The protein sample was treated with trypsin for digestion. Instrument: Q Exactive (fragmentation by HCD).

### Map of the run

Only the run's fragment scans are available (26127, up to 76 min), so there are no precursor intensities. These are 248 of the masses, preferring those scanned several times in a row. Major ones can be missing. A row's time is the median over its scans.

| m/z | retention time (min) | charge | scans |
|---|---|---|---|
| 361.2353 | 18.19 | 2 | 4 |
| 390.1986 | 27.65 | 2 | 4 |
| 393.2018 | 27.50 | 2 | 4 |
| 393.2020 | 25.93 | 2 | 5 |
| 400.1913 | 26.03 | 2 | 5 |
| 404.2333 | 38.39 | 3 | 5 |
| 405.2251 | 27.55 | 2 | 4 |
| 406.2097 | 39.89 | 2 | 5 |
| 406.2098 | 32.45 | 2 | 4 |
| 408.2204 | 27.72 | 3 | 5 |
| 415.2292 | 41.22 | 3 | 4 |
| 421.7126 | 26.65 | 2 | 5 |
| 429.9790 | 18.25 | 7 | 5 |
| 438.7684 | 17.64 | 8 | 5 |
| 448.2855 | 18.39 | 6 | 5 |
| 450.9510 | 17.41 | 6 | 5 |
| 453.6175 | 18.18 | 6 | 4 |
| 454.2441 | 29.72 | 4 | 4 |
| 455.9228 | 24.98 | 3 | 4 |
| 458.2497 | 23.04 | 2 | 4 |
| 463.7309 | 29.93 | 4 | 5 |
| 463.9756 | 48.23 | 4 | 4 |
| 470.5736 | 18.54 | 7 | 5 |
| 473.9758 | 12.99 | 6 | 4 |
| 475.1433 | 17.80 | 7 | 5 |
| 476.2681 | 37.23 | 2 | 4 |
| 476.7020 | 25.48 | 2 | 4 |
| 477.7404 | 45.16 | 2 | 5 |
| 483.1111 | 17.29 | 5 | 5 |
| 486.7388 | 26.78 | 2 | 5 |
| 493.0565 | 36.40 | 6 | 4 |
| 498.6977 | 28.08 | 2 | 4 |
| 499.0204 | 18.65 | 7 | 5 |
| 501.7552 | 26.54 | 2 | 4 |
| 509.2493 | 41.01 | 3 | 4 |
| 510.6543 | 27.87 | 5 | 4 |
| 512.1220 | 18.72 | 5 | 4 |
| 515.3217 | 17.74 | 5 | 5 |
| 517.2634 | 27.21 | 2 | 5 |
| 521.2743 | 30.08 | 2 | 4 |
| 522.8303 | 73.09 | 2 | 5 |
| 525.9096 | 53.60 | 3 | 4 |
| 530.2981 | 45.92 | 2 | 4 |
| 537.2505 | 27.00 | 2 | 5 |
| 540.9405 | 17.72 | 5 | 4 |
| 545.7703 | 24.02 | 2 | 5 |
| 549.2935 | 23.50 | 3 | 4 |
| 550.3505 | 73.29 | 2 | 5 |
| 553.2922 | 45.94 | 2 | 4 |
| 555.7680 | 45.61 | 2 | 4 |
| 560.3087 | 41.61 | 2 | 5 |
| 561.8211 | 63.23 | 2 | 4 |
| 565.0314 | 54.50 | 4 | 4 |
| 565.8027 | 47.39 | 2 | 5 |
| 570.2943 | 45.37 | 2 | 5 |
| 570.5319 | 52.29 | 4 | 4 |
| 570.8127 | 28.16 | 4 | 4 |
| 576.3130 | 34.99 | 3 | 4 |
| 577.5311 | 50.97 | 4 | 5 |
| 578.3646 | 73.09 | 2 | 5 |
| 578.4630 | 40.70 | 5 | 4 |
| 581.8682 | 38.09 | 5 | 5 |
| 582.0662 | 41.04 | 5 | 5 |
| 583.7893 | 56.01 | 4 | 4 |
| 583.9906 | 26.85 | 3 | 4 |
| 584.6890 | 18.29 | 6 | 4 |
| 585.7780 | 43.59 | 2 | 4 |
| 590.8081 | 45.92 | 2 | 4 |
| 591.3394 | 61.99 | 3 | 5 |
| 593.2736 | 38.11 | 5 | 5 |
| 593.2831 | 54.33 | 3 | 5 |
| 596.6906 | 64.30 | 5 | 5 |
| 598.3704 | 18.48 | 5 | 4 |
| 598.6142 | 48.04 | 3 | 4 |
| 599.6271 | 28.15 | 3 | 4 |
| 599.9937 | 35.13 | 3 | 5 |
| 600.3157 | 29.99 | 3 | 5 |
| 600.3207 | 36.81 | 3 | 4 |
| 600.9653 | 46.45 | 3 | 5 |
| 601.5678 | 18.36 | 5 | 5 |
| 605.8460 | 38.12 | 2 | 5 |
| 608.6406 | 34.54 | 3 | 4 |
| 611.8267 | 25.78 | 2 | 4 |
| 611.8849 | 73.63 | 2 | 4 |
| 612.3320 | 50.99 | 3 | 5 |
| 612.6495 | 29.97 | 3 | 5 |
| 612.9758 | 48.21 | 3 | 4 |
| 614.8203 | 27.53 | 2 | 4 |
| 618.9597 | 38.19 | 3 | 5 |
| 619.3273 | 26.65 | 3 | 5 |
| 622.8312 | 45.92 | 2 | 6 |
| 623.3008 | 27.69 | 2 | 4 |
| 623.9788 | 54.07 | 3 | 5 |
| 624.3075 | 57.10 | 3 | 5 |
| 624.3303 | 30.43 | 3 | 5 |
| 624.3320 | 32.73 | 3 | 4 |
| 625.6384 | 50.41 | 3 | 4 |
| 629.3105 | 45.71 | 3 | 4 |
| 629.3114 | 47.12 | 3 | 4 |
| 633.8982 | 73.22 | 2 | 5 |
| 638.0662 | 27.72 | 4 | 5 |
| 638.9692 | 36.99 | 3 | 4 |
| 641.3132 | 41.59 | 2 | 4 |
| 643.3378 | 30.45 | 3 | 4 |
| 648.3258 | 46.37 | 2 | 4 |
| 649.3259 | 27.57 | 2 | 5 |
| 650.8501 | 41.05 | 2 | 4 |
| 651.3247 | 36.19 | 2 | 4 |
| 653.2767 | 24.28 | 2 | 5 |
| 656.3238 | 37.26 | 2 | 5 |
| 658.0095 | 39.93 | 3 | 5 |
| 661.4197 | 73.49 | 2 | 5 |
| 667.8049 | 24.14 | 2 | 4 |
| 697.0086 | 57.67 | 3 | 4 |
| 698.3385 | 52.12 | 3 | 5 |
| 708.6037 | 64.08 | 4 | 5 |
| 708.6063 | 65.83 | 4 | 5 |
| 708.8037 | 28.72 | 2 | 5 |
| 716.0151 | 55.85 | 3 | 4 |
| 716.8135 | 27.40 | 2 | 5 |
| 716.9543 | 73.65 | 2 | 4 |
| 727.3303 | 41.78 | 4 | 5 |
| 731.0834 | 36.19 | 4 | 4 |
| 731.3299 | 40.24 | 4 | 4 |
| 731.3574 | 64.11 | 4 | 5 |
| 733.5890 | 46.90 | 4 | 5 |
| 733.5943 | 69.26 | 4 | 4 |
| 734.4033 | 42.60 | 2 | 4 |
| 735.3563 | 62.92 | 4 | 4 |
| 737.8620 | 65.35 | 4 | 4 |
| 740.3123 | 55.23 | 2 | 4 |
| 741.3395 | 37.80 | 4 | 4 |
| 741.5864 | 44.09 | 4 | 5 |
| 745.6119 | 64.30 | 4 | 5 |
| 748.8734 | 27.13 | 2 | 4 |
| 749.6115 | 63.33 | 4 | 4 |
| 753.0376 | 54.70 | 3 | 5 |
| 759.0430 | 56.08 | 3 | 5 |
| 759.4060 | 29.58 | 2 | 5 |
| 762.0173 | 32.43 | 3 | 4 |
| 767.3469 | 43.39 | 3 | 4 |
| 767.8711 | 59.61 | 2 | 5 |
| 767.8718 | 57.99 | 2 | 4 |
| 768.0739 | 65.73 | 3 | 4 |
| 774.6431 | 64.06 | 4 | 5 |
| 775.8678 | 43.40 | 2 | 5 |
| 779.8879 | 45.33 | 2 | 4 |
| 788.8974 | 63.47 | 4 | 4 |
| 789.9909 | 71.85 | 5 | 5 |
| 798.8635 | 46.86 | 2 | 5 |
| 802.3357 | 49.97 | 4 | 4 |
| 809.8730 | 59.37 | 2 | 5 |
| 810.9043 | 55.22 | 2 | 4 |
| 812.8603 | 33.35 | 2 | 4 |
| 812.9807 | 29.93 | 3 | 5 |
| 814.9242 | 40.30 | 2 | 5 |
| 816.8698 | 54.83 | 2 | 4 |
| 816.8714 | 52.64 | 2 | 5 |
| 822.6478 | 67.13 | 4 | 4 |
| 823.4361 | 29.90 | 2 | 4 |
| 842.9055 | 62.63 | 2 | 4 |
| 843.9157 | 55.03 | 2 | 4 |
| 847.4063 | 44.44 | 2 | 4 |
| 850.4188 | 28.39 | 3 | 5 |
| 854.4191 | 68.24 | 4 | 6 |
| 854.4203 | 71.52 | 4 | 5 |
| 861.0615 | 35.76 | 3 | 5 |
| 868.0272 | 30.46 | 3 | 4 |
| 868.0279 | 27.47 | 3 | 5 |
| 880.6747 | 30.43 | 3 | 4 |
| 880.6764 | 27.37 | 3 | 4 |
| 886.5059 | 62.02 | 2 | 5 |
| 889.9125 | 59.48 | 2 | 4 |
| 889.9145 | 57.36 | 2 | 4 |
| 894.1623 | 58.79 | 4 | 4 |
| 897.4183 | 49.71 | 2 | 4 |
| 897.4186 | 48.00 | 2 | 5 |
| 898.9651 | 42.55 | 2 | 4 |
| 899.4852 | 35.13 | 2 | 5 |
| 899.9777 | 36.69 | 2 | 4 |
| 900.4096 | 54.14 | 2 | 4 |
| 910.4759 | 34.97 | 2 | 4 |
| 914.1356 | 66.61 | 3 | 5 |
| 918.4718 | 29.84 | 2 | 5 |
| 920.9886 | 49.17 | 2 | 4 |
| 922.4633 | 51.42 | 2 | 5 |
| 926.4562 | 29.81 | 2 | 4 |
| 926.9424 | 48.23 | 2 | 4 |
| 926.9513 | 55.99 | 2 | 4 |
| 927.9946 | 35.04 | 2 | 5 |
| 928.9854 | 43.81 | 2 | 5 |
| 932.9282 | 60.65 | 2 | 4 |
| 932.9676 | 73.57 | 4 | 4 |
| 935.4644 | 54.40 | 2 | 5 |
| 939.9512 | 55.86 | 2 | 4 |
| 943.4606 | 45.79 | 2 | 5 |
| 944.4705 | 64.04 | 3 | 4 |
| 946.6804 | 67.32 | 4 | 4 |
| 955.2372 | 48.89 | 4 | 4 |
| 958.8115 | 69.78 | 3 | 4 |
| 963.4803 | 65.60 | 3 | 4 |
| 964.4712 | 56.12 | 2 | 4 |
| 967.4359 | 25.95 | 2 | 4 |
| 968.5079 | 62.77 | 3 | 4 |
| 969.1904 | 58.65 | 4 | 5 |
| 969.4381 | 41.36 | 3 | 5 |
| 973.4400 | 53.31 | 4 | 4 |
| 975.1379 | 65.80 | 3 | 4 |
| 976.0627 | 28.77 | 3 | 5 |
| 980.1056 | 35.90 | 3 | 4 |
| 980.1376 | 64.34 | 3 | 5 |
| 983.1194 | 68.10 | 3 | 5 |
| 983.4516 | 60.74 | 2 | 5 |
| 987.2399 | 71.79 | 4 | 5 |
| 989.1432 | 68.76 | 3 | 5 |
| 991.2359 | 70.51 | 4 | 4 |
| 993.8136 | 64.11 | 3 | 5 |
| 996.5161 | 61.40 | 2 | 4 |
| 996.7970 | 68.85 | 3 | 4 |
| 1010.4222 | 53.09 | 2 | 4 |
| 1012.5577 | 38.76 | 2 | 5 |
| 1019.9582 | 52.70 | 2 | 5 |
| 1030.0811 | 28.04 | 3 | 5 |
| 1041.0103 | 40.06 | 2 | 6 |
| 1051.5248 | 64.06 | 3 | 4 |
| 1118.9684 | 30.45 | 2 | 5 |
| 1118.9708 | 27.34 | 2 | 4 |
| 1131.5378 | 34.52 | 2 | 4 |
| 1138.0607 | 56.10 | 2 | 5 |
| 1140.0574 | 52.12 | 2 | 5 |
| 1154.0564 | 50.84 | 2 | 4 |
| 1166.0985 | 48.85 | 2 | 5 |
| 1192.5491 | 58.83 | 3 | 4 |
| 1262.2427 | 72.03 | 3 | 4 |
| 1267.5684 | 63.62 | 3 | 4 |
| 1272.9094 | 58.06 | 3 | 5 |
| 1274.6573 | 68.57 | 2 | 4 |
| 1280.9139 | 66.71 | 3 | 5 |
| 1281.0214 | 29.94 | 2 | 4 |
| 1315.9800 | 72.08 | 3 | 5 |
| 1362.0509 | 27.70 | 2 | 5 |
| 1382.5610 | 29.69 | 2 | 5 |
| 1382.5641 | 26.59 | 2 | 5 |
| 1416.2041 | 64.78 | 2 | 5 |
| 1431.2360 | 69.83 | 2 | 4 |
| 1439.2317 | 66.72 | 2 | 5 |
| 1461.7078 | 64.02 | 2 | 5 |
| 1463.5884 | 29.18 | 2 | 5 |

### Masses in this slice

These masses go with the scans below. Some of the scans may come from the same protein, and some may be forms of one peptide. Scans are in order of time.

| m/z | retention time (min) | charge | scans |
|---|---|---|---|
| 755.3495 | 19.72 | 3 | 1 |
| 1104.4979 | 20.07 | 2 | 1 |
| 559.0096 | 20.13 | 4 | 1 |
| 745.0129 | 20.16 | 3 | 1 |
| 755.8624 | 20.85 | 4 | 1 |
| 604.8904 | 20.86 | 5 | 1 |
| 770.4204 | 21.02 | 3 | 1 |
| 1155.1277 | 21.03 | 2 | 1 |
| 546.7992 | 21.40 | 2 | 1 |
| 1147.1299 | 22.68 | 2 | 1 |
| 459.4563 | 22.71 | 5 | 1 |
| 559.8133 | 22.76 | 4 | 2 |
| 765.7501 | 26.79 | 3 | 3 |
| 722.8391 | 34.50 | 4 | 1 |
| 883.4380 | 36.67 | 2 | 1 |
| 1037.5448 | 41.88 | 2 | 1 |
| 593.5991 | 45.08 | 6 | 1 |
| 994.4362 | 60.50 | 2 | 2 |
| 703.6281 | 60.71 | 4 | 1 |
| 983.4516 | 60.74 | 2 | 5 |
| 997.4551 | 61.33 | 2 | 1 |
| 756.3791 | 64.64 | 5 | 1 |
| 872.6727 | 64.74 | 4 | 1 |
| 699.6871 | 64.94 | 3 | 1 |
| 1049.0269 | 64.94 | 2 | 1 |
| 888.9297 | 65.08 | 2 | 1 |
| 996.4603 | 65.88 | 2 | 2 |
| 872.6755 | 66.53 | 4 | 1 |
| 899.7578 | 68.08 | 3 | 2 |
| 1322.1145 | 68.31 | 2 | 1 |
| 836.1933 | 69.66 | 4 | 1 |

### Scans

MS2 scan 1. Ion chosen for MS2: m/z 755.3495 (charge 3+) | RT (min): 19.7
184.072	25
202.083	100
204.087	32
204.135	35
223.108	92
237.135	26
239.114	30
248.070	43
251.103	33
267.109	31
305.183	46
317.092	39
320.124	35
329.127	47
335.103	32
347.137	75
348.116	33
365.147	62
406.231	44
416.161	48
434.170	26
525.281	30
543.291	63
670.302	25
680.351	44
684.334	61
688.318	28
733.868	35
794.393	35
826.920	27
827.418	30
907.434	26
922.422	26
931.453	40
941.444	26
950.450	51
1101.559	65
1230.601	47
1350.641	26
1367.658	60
Candidate sequences: unassigned

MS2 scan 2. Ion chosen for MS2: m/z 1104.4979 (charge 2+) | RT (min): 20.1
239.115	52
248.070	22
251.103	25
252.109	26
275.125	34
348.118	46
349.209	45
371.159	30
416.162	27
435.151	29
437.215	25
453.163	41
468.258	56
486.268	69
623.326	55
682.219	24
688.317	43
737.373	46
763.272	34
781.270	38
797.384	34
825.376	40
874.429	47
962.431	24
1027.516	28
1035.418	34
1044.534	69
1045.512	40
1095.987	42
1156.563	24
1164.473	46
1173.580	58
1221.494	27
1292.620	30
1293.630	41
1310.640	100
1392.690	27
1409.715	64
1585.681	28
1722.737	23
Candidate sequences:
1) N(deam)SYSC(cam)SVVHEGLHNHHTTK [99%]
Peaks accounted for: 349.209 y3 | 486.268 y4 | 623.326 y5 | 737.373 y6 | 874.429 y7 | 1044.534 y9 | 1173.580 y10 | 1310.640 y11 | 1409.715 y12 | 453.163 b4 | 1035.418 b9 | 1164.473 b10 | 1221.494 b11 | 1585.681 b14 | 1722.737 b15 | 468.258 y4-H2O | 1027.516 y9-NH3 | 1156.563 y10-NH3 | 1292.620 y11-H2O | 1293.630 y11-NH3 | 1392.690 y12-NH3 | 348.118 b3-H2O | 435.151 b4-H2O | 682.219 b6-H2O | 781.270 b7-H2O | 1095.987 parent-NH3++ | 239.115 int HT | 248.070 int SC(cam) | 251.103 int SY | 252.109 int HN | 275.125 int HH | 437.215 int HEGL

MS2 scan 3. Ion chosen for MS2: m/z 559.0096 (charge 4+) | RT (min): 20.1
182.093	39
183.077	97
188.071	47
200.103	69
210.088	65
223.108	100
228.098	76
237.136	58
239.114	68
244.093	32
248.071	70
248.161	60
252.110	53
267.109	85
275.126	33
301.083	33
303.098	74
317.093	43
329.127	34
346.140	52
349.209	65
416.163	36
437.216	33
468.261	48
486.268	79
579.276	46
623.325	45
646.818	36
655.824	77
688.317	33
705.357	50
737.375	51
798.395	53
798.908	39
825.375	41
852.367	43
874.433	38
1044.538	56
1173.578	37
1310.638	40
Compared with scan 2, the neutral mass is about 25.03 Da heavier. Recurring here: scan 2's y3, y4, y5, y6, y7, y9, y10 and y11.
Candidate sequences:
1) (+26)-NSYSC(cam)SVVHEGLHNHHTTK [85%]
2) other [15%]
Peaks accounted for: 248.161 y2 | 349.209 y3 | 486.268 y4 | 623.325 y5 | 737.375 y6 | 874.433 y7 | 1044.538 y9 | 1173.578 y10 | 1310.638 y11 | 655.824 y11++ | 705.357 y12++ | 228.098 b2 | 468.261 y4-H2O | 646.818 y11-H2O++ | 210.088 b2-H2O | 200.103 a2 | 237.136 int VH | 239.114 int HT | 248.071 int SC(cam) | 252.110 int HN | 267.109 int HE | 275.126 int HH | 437.216 int HEGL

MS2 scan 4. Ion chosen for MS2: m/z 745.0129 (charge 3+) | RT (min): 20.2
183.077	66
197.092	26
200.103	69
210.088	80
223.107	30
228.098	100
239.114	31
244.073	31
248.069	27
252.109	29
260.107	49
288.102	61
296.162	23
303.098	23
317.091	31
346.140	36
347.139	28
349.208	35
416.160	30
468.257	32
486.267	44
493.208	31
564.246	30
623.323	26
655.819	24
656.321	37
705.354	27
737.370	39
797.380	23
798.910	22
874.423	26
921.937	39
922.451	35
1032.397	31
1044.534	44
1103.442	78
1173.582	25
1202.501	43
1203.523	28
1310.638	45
Same neutral mass as scan 3, in a different charge state and at about the same time. Shared peaks include scan 3's y5, y6, y7, y9, y10, y11, y11++ and y12++.
Candidate sequences:
1) (+26)-NSYSC(cam)SVVHEGLHNHHTTK [85%]
2) other [15%]
Peaks accounted for: 349.208 y3 | 486.267 y4 | 623.323 y5 | 737.370 y6 | 874.423 y7 | 1044.534 y9 | 1173.582 y10 | 1310.638 y11 | 655.819 y11++ | 705.354 y12++ | 921.937 y16++ | 228.098 b2 | 468.257 y4-H2O | 210.088 b2-H2O | 200.103 a2 | 239.114 int HT | 248.069 int SC(cam) | 252.109 int HN | 347.139 int C(cam)SV | 656.321 y11++ isotope

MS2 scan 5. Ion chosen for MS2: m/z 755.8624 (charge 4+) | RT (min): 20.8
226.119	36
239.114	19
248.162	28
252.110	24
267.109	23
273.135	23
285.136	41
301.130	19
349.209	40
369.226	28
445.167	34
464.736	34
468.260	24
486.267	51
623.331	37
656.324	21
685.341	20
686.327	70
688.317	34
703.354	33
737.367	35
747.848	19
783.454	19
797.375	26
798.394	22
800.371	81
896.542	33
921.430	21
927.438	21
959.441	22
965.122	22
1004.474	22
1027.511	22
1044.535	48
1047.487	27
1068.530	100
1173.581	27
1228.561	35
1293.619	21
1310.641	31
Candidate sequences:
1) KNWVERN(deam)SYSC(cam)SVVHEGLHNHHTTK [25%]
2) KN(deam)WVERNSYSC(cam)SVVHEGLHNHHTTK [10%]
3) other [65%]
Peaks accounted for (top candidate): 248.162 y2 | 349.209 y3 | 486.267 y4 | 623.331 y5 | 737.367 y6 | 1044.535 y9 | 1173.581 y10 | 1310.641 y11 | 798.394 y14++ | 464.736 b7++ | 468.260 y4-H2O | 1027.511 y9-NH3 | 1293.619 y11-NH3 | 226.119 b2-NH3

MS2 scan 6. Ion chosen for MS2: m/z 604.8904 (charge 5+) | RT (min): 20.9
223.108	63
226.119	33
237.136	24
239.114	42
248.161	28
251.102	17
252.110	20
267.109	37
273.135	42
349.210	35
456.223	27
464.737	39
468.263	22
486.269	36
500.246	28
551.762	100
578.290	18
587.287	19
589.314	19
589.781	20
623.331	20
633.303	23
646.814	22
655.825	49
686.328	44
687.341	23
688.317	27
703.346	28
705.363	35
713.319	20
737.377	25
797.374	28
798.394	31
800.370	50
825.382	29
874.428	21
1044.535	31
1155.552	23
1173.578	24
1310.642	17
Against scan 2, this peptide measures about 812.43 Da heavier. Recurring here: scan 2's y3, y4, y5, y6, y7, y9, y10 and y11.
Candidate sequences:
1) KNWVERN(deam)SYSC(cam)SVVHEGLHNHHTTK [75%]
2) KN(deam)WVERNSYSC(cam)SVVHEGLHNHHTTK [15%]
Peaks accounted for (top candidate): 248.161 y2 | 349.210 y3 | 486.269 y4 | 623.331 y5 | 737.377 y6 | 874.428 y7 | 1044.535 y9 | 1173.578 y10 | 587.287 y10++ | 1310.642 y11 | 655.825 y11++ | 705.363 y12++ | 464.737 b7++ | 589.781 b9++ | 633.303 b10++ | 713.319 b11++ | 468.263 y4-H2O | 1155.552 y10-H2O | 578.290 y10-H2O++ | 646.814 y11-H2O++ | 226.119 b2-NH3 | 456.223 b7-NH3++ | 797.374 b13-H2O++ | 223.108 int SY-CO | 237.136 int VH | 239.114 int HT | 251.102 int SY | 252.110 int HN | 267.109 int HE | 500.246 int VERN(deam)

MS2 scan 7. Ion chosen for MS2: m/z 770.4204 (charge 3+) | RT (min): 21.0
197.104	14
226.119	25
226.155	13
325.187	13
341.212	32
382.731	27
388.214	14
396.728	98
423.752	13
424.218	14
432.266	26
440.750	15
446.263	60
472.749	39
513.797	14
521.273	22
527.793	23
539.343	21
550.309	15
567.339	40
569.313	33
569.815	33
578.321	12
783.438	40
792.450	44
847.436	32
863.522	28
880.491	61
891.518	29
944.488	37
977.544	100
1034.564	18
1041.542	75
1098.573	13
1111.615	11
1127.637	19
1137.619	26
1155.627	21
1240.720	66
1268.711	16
Candidate sequences:
1) GRPK(cam)APQVYTIPPPKEQM(ox)AK [30%]
2) (cam)-GRPKAPQVYTIPPPKEQM(ox)AK [5%]
3) other [65%]
Peaks accounted for (top candidate): 847.436 y7 | 424.218 y7++ | 944.488 y8 | 472.749 y8++ | 1041.542 y9 | 521.273 y9++ | 567.339 b5 | 792.450 b7 | 396.728 b7++ | 891.518 b8 | 446.263 b8++ | 527.793 b9++ | 1155.627 b10 | 578.321 b10++ | 1268.711 b11 | 783.438 y7-CH4SO | 880.491 y8-CH4SO | 440.750 y8-CH4SO++ | 977.544 y9-CH4SO | 197.104 b2-NH3 | 550.309 b5-NH3 | 388.214 b7-NH3++ | 1137.619 b10-H2O | 569.313 b10-H2O++ | 539.343 a5 | 863.522 a8 | 1127.637 a10 | 1240.720 a11 | 226.119 int PQ | 226.155 int PK | 325.187 int PQV | 569.815 b10-H2O++ isotope

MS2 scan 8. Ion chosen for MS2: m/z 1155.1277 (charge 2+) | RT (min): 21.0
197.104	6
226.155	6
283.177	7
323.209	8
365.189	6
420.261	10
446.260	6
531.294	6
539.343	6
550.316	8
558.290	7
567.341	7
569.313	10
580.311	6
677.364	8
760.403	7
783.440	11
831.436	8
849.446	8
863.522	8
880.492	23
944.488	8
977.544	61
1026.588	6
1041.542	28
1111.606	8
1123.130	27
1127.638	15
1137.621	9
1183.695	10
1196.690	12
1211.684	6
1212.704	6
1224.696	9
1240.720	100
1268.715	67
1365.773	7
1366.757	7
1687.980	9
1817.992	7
Candidate sequences:
1) GRPK(cam)APQVYTIPPPKEQM(ox)AK [35%]
2) other [65%]
Peaks accounted for: 365.189 y3 | 944.488 y8 | 1041.542 y9 | 567.341 b5 | 1268.715 b11 | 1365.773 b12 | 1687.980 b15 | 558.290 y5-CH4SO | 783.440 y7-CH4SO | 880.492 y8-CH4SO | 977.544 y9-CH4SO | 197.104 b2-NH3 | 550.316 b5-NH3 | 1137.621 b10-H2O | 569.313 b10-H2O++ | 539.343 a5 | 1240.720 a11 | 1123.130 parent-CH4SO++ | 323.209 int PPK | 420.261 int PPPK | 580.311 int PPKEQ | 677.364 int PPPKEQ

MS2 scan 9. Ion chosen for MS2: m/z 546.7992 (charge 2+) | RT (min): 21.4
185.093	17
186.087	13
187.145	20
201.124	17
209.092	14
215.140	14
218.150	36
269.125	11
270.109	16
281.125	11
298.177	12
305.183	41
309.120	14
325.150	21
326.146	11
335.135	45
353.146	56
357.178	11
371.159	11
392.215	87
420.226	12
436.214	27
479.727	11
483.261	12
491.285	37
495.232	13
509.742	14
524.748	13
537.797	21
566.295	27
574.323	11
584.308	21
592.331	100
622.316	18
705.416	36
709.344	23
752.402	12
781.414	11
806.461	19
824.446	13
Candidate sequences:
1) QGTTLTVSSAK [50%]
2) QGTTITVSSAK [50%]
Peaks accounted for (top candidate): 218.150 y2 | 305.183 y3 | 392.215 y4 | 491.285 y5 | 592.331 y6 | 705.416 y7 | 806.461 y8 | 186.087 b2 | 201.124 y2-NH3 | 574.323 y6-H2O | 269.125 b3-H2O | 270.109 b3-NH3 | 371.159 b4-NH3 | 483.261 b5-H2O | 584.308 b6-H2O | 537.797 parent-H2O++ | 187.145 int TL-CO | 215.140 int TL

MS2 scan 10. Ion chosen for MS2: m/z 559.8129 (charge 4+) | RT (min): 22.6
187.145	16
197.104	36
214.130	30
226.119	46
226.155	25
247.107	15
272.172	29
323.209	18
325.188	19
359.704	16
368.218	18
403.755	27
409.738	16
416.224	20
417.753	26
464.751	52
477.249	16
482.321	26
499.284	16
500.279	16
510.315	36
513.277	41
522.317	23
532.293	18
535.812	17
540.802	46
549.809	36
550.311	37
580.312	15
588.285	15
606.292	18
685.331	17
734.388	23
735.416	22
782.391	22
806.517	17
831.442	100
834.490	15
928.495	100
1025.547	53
Candidate sequences:
1) GRPKAPQVYTIPPPKEQMAK [99%]
Peaks accounted for: 477.249 y4 | 606.292 y5 | 734.388 y6 | 831.442 y7 | 416.224 y7++ | 928.495 y8 | 464.751 y8++ | 1025.547 y9 | 513.277 y9++ | 214.130 b2 | 510.315 b5 | 368.218 b7++ | 834.490 b8 | 417.753 b8++ | 499.284 b9++ | 549.809 b10++ | 588.285 y5-H2O | 197.104 b2-NH3 | 359.704 b7-NH3++ | 540.802 b10-H2O++ | 482.321 a5 | 226.119 int PQ | 226.155 int PK | 323.209 int PPK | 325.188 int PQV | 580.312 int PPKEQ | 685.331 int PKEQMA | 550.311 b10++ isotope

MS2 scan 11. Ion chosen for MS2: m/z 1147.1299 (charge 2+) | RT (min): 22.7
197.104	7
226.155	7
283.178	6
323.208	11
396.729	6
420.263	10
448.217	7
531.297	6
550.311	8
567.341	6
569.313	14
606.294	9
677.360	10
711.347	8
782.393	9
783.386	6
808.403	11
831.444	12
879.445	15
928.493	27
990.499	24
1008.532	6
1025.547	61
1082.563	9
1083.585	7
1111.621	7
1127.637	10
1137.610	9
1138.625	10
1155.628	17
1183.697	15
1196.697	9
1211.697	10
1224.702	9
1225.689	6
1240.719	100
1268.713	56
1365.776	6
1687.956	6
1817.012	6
Candidate sequences:
1) GRPK(cam)APQVYTIPPPKEQMAK [35%]
2) other [65%]
Peaks accounted for: 606.294 y5 | 831.444 y7 | 928.493 y8 | 1025.547 y9 | 1138.625 y10 | 567.341 b5 | 1155.628 b10 | 1268.713 b11 | 1365.776 b12 | 1687.956 b15 | 1817.012 b16 | 197.104 b2-NH3 | 550.311 b5-NH3 | 1137.610 b10-H2O | 569.313 b10-H2O++ | 1127.637 a10 | 1240.719 a11 | 226.155 int PK | 283.178 int PK(cam) | 323.208 int PPK | 420.263 int PPPK | 677.360 int PPPKEQ | 711.347 int PPKEQM

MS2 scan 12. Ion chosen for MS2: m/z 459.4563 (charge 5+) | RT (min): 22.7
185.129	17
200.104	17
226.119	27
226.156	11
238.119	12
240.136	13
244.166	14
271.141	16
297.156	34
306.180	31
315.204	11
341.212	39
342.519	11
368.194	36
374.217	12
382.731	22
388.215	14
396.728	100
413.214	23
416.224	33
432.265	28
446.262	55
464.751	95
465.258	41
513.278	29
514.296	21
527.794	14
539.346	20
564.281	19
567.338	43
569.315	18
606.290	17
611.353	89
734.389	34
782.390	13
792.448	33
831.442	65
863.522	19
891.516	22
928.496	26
Candidate sequences:
1) GRPK(cam)APQVYTIPPPKEQMAK [30%]
2) (cam)-GRPKAPQVYTIPPPKEQMAK [10%]
3) other [60%]
Peaks accounted for (top candidate): 606.290 y5 | 734.389 y6 | 831.442 y7 | 416.224 y7++ | 928.496 y8 | 464.751 y8++ | 513.278 y9++ | 342.519 y9+++ | 567.338 b5 | 792.448 b7 | 396.728 b7++ | 891.516 b8 | 446.262 b8++ | 527.794 b9++ | 388.215 b7-NH3++ | 569.315 b10-H2O++ | 539.346 a5 | 863.522 a8 | 226.119 int PQ | 226.156 int PK | 297.156 int APQ

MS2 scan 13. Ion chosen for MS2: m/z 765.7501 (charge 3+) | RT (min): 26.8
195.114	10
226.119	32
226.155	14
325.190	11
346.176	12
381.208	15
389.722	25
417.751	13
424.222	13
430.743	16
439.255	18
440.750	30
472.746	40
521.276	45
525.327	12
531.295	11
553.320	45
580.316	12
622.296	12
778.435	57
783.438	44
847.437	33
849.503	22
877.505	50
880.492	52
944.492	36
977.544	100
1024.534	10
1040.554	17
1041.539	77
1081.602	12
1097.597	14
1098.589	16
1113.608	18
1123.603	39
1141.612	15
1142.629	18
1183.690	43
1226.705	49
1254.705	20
Candidate sequences:
1) GRPK(carb)APQVYTIPPPKEQM(ox)AK [35%]
2) (carb)-GRPKAPQVYTIPPPKEQM(ox)AK [5%]
3) other [60%]
Peaks accounted for (top candidate): 622.296 y5 | 847.437 y7 | 424.222 y7++ | 944.492 y8 | 472.746 y8++ | 1041.539 y9 | 521.276 y9++ | 553.320 b5 | 778.435 b7 | 389.722 b7++ | 877.505 b8 | 439.255 b8++ | 1040.554 b9 | 1141.612 b10 | 1254.705 b11 | 783.438 y7-CH4SO | 880.492 y8-CH4SO | 440.750 y8-CH4SO++ | 977.544 y9-CH4SO | 381.208 b7-NH3++ | 430.743 b8-NH3++ | 1123.603 b10-H2O | 525.327 a5 | 849.503 a8 | 1226.705 a11 | 195.114 int PP | 226.119 int PQ | 226.155 int PK | 325.190 int PQV

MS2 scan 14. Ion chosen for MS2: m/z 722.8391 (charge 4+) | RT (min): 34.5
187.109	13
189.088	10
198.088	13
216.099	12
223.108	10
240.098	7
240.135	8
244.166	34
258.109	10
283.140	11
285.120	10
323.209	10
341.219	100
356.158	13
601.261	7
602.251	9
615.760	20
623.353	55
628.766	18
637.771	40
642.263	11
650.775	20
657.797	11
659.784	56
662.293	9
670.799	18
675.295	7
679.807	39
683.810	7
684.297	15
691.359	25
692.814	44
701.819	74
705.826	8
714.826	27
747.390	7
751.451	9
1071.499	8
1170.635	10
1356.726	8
Candidate sequences:
1) ASQSVSTSSYSYM(ox)HWYQQKPGQPPK [90%]
Peaks accounted for: 244.166 y2 | 341.219 y3 | 623.353 y6 | 751.451 y7 | 1170.635 y10 | 1356.726 y11 | 747.390 y12++ | 323.209 y3-H2O | 356.158 b4-H2O | 283.140 int PGQ

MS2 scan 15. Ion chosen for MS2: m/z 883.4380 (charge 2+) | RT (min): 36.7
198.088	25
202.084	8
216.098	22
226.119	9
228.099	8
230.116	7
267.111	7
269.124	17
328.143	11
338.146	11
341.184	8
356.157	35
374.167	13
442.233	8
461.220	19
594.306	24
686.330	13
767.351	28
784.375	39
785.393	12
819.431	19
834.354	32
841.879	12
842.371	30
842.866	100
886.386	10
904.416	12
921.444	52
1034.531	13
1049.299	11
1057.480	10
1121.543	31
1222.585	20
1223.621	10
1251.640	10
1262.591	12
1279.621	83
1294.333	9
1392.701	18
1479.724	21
Candidate sequences:
1) ASQSIGTSIHW(kyn)YQQR [90%]
Peaks accounted for: 594.306 y4 | 784.375 y5 | 921.444 y6 | 1034.531 y7 | 1121.543 y8 | 1222.585 y9 | 1279.621 y10 | 1392.701 y11 | 1479.724 y12 | 374.167 b4 | 767.351 y5-NH3 | 904.416 y6-NH3 | 1262.591 y10-NH3 | 269.124 b3-H2O | 356.157 b4-H2O | 198.088 int SQ-H2O | 216.098 int SQ | 328.143 int HW(kyn)

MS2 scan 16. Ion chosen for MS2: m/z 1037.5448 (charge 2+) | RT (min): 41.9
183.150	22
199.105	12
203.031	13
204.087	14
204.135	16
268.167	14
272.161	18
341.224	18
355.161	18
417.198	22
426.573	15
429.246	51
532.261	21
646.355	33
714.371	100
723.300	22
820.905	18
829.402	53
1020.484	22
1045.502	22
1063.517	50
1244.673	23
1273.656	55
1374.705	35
Candidate sequences:
1) IASITDVTPIPHN(deam)GC(cam)RPPK [90%]
Peaks accounted for: 341.224 y3 | 714.371 y6 | 829.402 y7 | 1063.517 y9 | 532.261 y9++ | 1273.656 y11 | 1374.705 y12 | 272.161 b3 | 417.198 int SITD | 723.300 int PHN(deam)GC(cam)R

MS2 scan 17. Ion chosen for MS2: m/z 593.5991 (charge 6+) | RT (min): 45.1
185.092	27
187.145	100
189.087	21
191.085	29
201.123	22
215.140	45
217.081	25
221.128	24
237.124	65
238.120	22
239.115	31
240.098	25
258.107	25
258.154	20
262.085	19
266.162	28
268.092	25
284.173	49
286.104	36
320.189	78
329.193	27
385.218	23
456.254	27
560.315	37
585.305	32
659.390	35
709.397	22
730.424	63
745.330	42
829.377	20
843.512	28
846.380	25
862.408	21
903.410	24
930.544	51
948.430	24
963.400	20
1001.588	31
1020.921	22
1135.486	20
Candidate sequences:
1) DSTYSMSSTLTLTKDEYERHN(deam)SYTC(cam)EATHK [75%]
2) other [25%]
Peaks accounted for: 284.173 y2 | 385.218 y3 | 456.254 y4 | 585.305 y5 | 745.330 y6 | 846.380 y7 | 963.400 y15++ | 1020.921 y16++ | 1135.486 y18++ | 266.162 y2-H2O | 286.104 b3-H2O

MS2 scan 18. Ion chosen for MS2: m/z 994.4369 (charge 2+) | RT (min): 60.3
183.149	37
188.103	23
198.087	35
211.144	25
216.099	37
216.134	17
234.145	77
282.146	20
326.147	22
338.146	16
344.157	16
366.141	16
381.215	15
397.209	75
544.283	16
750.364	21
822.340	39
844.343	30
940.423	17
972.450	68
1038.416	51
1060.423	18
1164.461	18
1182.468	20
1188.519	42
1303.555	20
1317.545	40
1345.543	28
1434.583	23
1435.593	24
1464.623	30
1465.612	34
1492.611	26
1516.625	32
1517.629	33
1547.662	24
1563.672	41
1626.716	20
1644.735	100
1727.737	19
Candidate sequences:
1) NTQPIMDTDGSYFVYSK and a sodium ion in place of a proton (+21.982 Da), position not fixed by the fragments [90%]
Peaks accounted for: 234.145 y2 | 397.209 y3 | 1188.519 y10 | 1303.555 y11 | 1434.583 y12 | 1547.662 y13 | 1644.735 y14 | 216.099 b2 | 344.157 b3 | 1038.416 b9 | 1182.468 b11 | 1345.543 b12 | 1492.611 b13 | 216.134 y2-H2O | 1626.716 y14-H2O | 198.087 b2-H2O | 326.147 b3-H2O | 1164.461 b11-H2O | 188.103 a2 | 1317.545 a12 | 183.149 int PI-CO | 211.144 int PI | 1435.593 y12 isotope

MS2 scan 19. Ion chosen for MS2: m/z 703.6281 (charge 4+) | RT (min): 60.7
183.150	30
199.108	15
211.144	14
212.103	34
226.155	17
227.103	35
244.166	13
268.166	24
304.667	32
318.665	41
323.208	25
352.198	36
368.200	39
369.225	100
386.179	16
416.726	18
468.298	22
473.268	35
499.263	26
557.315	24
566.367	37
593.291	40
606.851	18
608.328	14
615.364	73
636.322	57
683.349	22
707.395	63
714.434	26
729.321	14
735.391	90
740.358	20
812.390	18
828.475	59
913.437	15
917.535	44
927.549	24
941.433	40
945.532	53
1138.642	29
Candidate sequences:
1) NRDLHVPIPAVAEM(ox)NPNVNVFVPPR [99%]
Peaks accounted for: 369.225 y3 | 468.298 y4 | 615.364 y5 | 714.434 y6 | 828.475 y7 | 927.549 y8 | 1138.642 y10 | 386.179 b3 | 499.263 b4 | 636.322 b5 | 318.665 b5++ | 735.391 b6 | 368.200 b6++ | 416.726 b7++ | 945.532 b8 | 473.268 b8++ | 557.315 b10++ | 606.851 b11++ | 352.198 y3-NH3 | 608.328 a5 | 707.395 a6 | 917.535 a8 | 183.150 int PI-CO | 211.144 int PI | 212.103 int NP | 268.166 int PAV

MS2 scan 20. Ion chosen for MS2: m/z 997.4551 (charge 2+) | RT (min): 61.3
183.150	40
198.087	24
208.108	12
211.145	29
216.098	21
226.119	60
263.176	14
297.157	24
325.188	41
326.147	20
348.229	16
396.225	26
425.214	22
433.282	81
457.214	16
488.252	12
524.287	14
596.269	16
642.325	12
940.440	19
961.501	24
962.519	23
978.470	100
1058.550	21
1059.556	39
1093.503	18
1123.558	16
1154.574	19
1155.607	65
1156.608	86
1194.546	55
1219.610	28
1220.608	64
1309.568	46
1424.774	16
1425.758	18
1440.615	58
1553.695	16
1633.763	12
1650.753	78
Against scan 18, this peptide measures about 6.04 Da heavier. Recurring here: that scan's b2. Shifted by that mass: scan 18's y10 to 1194.546, y11 to 1309.568, y12 to 1440.615, y13 to 1553.695, y14 to 1650.753.
Candidate sequences:
1) NTQPIMDTDGSYFVYS(fo)K [85%]
2) other [15%]
Peaks accounted for: 425.214 y3 | 524.287 y4 | 978.470 y8 | 1093.503 y9 | 1194.546 y10 | 1309.568 y11 | 1440.615 y12 | 1553.695 y13 | 1650.753 y14 | 940.440 y16++ | 216.098 b2 | 198.087 b2-H2O | 326.147 b3-H2O | 457.214 int PIMD

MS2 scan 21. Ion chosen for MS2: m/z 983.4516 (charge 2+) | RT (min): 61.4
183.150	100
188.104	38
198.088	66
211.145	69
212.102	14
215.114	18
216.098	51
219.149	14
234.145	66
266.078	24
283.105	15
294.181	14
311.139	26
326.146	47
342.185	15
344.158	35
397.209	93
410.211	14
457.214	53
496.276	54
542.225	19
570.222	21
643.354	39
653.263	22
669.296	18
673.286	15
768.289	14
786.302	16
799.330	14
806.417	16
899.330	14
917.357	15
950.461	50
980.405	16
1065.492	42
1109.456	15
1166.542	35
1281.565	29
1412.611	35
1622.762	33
Compared with scan 18, this peptide measures about 21.97 Da lighter. The peaks in common include that scan's b2, b3, y2 and y3. Shifted by that mass: scan 18's y10 to 1166.542, y11 to 1281.565, y12 to 1412.611, y14 to 1622.762.
Candidate sequences:
1) NTQPIMDTDGSYFVYSK [99%]
Peaks accounted for: 234.145 y2 | 397.209 y3 | 496.276 y4 | 643.354 y5 | 806.417 y6 | 950.461 y8 | 1065.492 y9 | 1166.542 y10 | 1281.565 y11 | 1412.611 y12 | 1622.762 y14 | 216.098 b2 | 344.158 b3 | 198.088 b2-H2O | 326.146 b3-H2O | 188.104 a2 | 183.150 int PI-CO | 211.145 int PI | 311.139 int YF | 342.185 int PIM | 410.211 int YFV | 457.214 int PIMD | 673.286 int PIMDTD

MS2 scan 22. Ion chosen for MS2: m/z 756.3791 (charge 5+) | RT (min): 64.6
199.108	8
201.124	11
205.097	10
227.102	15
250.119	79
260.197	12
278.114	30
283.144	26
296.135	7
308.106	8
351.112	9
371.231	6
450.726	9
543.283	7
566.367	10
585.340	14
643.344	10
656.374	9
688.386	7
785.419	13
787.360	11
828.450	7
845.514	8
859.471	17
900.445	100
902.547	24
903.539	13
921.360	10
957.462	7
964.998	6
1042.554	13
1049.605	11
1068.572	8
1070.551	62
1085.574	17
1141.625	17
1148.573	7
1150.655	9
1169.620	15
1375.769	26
Candidate sequences: unidentified

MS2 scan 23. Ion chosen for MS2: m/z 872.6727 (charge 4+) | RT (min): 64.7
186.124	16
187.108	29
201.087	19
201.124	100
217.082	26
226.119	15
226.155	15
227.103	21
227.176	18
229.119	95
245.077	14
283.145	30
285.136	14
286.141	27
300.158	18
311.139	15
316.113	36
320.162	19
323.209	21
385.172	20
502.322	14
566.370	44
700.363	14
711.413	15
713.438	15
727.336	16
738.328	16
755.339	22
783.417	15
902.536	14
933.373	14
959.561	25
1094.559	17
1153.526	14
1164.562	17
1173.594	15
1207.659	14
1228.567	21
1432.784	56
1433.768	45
Candidate sequences:
1) VEAEDLGVYYC(cam)WQGTHFPQTFGGGTK(cam)LEIK [30%]
2) VEAEDLGVYYC(cam)WQGTHFPQTFGGGTKLEIK(cam) [5%]
3) other [65%]
Peaks accounted for (top candidate): 502.322 y4 | 902.536 y8 | 959.561 y9 | 1207.659 y11 | 1432.784 y13 | 229.119 b2 | 300.158 b3 | 201.124 a2 | 286.141 int DLG | 316.113 int AED | 320.162 int GVY

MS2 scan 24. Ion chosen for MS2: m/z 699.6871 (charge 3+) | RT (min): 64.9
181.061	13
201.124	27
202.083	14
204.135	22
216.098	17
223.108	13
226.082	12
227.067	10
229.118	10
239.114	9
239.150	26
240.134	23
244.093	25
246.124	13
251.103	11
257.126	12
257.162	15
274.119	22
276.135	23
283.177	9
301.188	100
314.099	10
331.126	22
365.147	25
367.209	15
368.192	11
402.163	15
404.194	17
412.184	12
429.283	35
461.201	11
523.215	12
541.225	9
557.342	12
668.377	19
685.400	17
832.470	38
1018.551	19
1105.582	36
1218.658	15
Candidate sequences:
1) ASQDINSYLSWFQQKPGK [99%]
Peaks accounted for: 204.135 y2 | 301.188 y3 | 429.283 y4 | 557.342 y5 | 685.400 y6 | 832.470 y7 | 1018.551 y8 | 1105.582 y9 | 1218.658 y10 | 402.163 b4 | 283.177 y3-H2O | 668.377 y6-NH3 | 201.124 int LS | 202.083 int NS | 216.098 int SQ | 223.108 int SY-CO | 229.118 int DI | 244.093 int QD | 246.124 int SW-CO | 251.103 int SY | 257.126 int QQ | 257.162 int QK | 274.119 int SW | 276.135 int FQ | 331.126 int SQD | 365.147 int NSY | 404.194 int FQQ

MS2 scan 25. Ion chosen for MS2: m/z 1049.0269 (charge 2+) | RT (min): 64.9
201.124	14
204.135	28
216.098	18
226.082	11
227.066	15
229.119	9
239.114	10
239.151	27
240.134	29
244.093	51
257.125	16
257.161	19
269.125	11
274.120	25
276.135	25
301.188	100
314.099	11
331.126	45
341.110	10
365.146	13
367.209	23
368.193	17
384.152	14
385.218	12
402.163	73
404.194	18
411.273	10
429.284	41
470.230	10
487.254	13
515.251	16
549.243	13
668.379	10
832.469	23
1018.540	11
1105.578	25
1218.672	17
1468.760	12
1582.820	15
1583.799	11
Same neutral mass as scan 24, at another charge and at about the same time. Recurring here: scan 24's b4, y2, y3, y4, y7, y8, y9 and y10.
Candidate sequences:
1) ASQDINSYLSWFQQKPGK [99%]
Peaks accounted for: 204.135 y2 | 301.188 y3 | 429.284 y4 | 832.469 y7 | 1018.540 y8 | 1105.578 y9 | 1218.672 y10 | 1468.760 y12 | 1582.820 y13 | 402.163 b4 | 515.251 b5 | 411.273 y4-H2O | 668.379 y6-NH3 | 269.125 b3-H2O | 384.152 b4-H2O | 487.254 a5 | 201.124 int LS | 216.098 int SQ | 229.119 int DI | 244.093 int QD | 257.125 int QQ | 257.161 int QK | 274.120 int SW | 276.135 int FQ | 331.126 int SQD | 365.146 int NSY | 385.218 int QQK | 404.194 int FQQ | 549.243 int SWFQ

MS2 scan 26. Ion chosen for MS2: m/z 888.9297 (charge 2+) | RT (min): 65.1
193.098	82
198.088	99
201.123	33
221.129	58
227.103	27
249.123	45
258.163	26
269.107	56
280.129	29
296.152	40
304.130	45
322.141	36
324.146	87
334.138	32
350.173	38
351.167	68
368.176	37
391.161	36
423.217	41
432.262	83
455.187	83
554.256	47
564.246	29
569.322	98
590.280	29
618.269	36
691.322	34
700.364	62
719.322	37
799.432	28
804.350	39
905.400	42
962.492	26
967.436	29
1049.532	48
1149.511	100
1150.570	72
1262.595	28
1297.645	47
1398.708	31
Candidate sequences:
1) ASGYTFTSYVMHWVK [99%]
Peaks accounted for: 432.262 y3 | 569.322 y4 | 700.364 y5 | 799.432 y6 | 962.492 y7 | 1049.532 y8 | 1150.570 y9 | 1297.645 y10 | 1398.708 y11 | 198.088 b3-H2O | 304.130 int GYT-H2O | 322.141 int GYT | 350.173 int TFT | 368.176 int VMH | 423.217 int HWV | 455.187 int MHW | 554.256 int VMHW

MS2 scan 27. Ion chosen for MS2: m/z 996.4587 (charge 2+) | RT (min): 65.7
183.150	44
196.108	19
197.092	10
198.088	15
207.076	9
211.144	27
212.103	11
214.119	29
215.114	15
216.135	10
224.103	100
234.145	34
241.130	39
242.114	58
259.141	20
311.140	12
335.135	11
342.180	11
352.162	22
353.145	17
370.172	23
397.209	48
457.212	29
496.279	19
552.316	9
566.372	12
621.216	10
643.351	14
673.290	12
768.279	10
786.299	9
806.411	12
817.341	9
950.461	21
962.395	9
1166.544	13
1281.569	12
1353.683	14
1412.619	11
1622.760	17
Compared with scan 21, this peptide measures about 26.01 Da heavier. Shared peaks include scan 21's y4, y5, y6, y8, y10, y11, y12 and y14. Shifted by that mass: that scan's b2 to 242.114, b3 to 370.172.
Candidate sequences:
1) (+26)-NTQPIMDTDGSYFVYSK [85%]
2) other [15%]
Peaks accounted for: 234.145 y2 | 397.209 y3 | 496.279 y4 | 643.351 y5 | 806.411 y6 | 950.461 y8 | 1166.544 y10 | 1281.569 y11 | 1412.619 y12 | 1622.760 y14 | 242.114 b2 | 370.172 b3 | 216.135 y2-H2O | 224.103 b2-H2O | 352.162 b3-H2O | 353.145 b3-NH3 | 214.119 a2 | 342.180 a3 | 183.150 int PI-CO | 211.144 int PI | 311.140 int YF | 457.212 int PIMD | 673.290 int PIMDTD

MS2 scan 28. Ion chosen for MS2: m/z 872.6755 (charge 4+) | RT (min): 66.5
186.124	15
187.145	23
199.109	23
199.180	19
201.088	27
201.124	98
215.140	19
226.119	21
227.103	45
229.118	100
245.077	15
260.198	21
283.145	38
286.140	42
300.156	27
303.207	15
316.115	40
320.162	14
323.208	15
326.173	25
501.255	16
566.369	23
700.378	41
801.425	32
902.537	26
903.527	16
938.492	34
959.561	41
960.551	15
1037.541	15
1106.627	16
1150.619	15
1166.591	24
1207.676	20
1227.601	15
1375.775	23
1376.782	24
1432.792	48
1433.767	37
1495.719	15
Candidate sequences:
1) VEAEDLGVYYC(cam)WQGTHFPQTFGGGTK(cam)LEIK [30%]
2) VEAEDLGVYYC(cam)WQGTHFPQTFGGGTKLE(cam)IK [5%]
3) other [65%]
Peaks accounted for (top candidate): 260.198 y2 | 902.537 y8 | 959.561 y9 | 1106.627 y10 | 1207.676 y11 | 1432.792 y13 | 229.118 b2 | 300.156 b3 | 1166.591 y20-NH3++ | 201.124 a2 | 286.140 int DLG | 316.115 int AED | 320.162 int GVY

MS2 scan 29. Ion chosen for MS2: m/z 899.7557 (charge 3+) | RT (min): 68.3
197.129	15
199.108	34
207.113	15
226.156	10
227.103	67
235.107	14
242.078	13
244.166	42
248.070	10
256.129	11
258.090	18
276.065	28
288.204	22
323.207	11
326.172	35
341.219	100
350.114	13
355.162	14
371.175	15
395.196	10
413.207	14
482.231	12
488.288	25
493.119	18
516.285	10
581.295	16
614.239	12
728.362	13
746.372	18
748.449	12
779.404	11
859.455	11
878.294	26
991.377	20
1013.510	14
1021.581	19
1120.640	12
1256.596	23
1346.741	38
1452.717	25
Candidate sequences:
1) DC(cam)GC(cam)KPC(cam)IC(cam)TVPEVSSVFIFPPK [99%]
Peaks accounted for: 244.166 y2 | 341.219 y3 | 488.288 y4 | 748.449 y6 | 1021.581 y9 | 1120.640 y10 | 1346.741 y12 | 276.065 b2 | 493.119 b4 | 878.294 b7 | 991.377 b8 | 226.156 y2-H2O | 323.207 y3-H2O | 248.070 a2 | 197.129 int VP | 199.108 int PE-CO | 227.103 int PE | 258.090 int PC(cam) | 326.172 int VPE | 371.175 int PC(cam)I | 413.207 int PEVS

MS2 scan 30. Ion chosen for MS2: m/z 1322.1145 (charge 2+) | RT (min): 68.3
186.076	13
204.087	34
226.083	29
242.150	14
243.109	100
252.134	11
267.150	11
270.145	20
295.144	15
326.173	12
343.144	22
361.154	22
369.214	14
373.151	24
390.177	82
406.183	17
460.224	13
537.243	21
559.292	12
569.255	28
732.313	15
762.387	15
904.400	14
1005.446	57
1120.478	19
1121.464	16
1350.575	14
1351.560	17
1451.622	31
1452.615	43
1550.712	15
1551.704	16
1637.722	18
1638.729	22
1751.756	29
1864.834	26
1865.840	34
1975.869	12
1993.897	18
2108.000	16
Candidate sequences:
1) NQFFLQLNSVTTEDTATYYC(cam)AR as its M+1 isotope [90%]
Peaks accounted for: 406.183 y3 | 569.255 y4 | 732.313 y5 | 904.400 y7 | 1005.446 y8 | 1120.478 y9 | 1350.575 y11 | 1451.622 y12 | 1637.722 y14 | 1751.756 y15 | 1864.834 y16 | 243.109 b2 | 390.177 b3 | 537.243 b4 | 1975.869 y17-NH3 | 226.083 b2-NH3 | 373.151 b3-NH3 | 242.150 int LQ | 267.150 int FF-CO | 295.144 int FF | 1452.615 y12 isotope | 1638.729 y14 isotope | 1865.840 y16 isotope

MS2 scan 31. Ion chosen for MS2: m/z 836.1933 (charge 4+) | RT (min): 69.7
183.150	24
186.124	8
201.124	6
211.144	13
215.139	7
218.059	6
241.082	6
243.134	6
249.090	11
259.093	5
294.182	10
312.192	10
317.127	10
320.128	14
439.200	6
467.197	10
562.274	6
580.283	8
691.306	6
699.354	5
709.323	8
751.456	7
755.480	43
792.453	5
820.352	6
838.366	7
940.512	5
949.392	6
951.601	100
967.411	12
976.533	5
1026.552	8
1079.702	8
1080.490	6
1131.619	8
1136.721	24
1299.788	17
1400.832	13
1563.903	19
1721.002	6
Candidate sequences:
1) TM(ox)AFLEEELPITAC(cam)GVYTYGKPVPGLVTLR [90%]
Peaks accounted for: 755.480 y7 | 951.601 y9 | 1079.702 y10 | 1136.721 y11 | 1299.788 y12 | 1400.832 y13 | 1563.903 y14 | 940.512 y17++ | 1026.552 y19++ | 1131.619 y21++ | 792.453 y22+++ | 249.090 b2 | 320.128 b3 | 467.197 b4 | 580.283 b5 | 709.323 b6 | 838.366 b7 | 967.411 b8 | 1080.490 b9 | 186.124 y3-H2O++ | 562.274 b5-H2O | 691.306 b6-H2O | 820.352 b7-H2O | 949.392 b8-H2O | 439.200 a4 | 183.150 int LP-CO | 201.124 int VT | 211.144 int LP | 215.139 int IT | 218.059 int C(cam)G | 241.082 int EE-H2O | 243.134 int LE | 259.093 int EE | 294.182 int PVP | 312.192 int PIT | 317.127 int C(cam)GV

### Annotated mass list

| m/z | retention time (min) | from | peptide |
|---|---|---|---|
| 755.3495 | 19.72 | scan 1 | unassigned |
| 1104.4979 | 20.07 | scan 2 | N(deam)SYSC(cam)SVVHEGLHNHHTTK |
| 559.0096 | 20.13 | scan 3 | (+26)-NSYSC(cam)SVVHEGLHNHHTTK |
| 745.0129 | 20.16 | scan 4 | (+26)-NSYSC(cam)SVVHEGLHNHHTTK |
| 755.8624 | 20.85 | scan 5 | KNWVERN(deam)SYSC(cam)SVVHEGLHNHHTTK (only a guess) |
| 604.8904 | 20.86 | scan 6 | KNWVERN(deam)SYSC(cam)SVVHEGLHNHHTTK (site uncertain) |
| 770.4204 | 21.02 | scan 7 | GRPK(cam)APQVYTIPPPKEQM(ox)AK (only a guess) |
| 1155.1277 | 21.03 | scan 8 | GRPK(cam)APQVYTIPPPKEQM(ox)AK (only a guess) |
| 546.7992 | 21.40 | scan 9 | QGTTLTVSSAK (I or L uncertain) |
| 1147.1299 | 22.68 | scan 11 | GRPK(cam)APQVYTIPPPKEQMAK (only a guess) |
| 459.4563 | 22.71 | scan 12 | GRPK(cam)APQVYTIPPPKEQMAK (only a guess) |
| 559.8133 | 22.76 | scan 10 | GRPKAPQVYTIPPPKEQMAK |
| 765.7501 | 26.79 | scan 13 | GRPK(carb)APQVYTIPPPKEQM(ox)AK (only a guess) |
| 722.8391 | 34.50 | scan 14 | ASQSVSTSSYSYM(ox)HWYQQKPGQPPK |
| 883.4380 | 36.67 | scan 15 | ASQSIGTSIHW(kyn)YQQR |
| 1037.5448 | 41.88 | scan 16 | IASITDVTPIPHN(deam)GC(cam)RPPK |
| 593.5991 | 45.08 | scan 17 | DSTYSMSSTLTLTKDEYERHN(deam)SYTC(cam)EATHK (uncertain) |
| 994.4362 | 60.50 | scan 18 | NTQPIMDTDGSYFVYSK with a sodium ion in place of a proton (+21.982 Da) (unlocalised) |
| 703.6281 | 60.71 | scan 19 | NRDLHVPIPAVAEM(ox)NPNVNVFVPPR |
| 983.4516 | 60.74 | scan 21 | NTQPIMDTDGSYFVYSK |
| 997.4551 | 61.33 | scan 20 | NTQPIMDTDGSYFVYS(fo)K |
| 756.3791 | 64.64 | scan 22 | unassigned |
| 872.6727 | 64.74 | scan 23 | VEAEDLGVYYC(cam)WQGTHFPQTFGGGTK(cam)LEIK (only a guess) |
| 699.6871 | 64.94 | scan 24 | ASQDINSYLSWFQQKPGK |
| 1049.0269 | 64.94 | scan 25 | ASQDINSYLSWFQQKPGK |
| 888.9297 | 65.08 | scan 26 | ASGYTFTSYVMHWVK |
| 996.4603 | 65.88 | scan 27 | (+26)-NTQPIMDTDGSYFVYSK |
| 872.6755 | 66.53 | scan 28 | VEAEDLGVYYC(cam)WQGTHFPQTFGGGTK(cam)LEIK (only a guess) |
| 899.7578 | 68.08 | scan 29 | DC(cam)GC(cam)KPC(cam)IC(cam)TVPEVSSVFIFPPK |
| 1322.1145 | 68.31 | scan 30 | NQFFLQLNSVTTEDTATYYC(cam)AR as its M+1 isotope |
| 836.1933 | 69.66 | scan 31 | TM(ox)AFLEEELPITAC(cam)GVYTYGKPVPGLVTLR |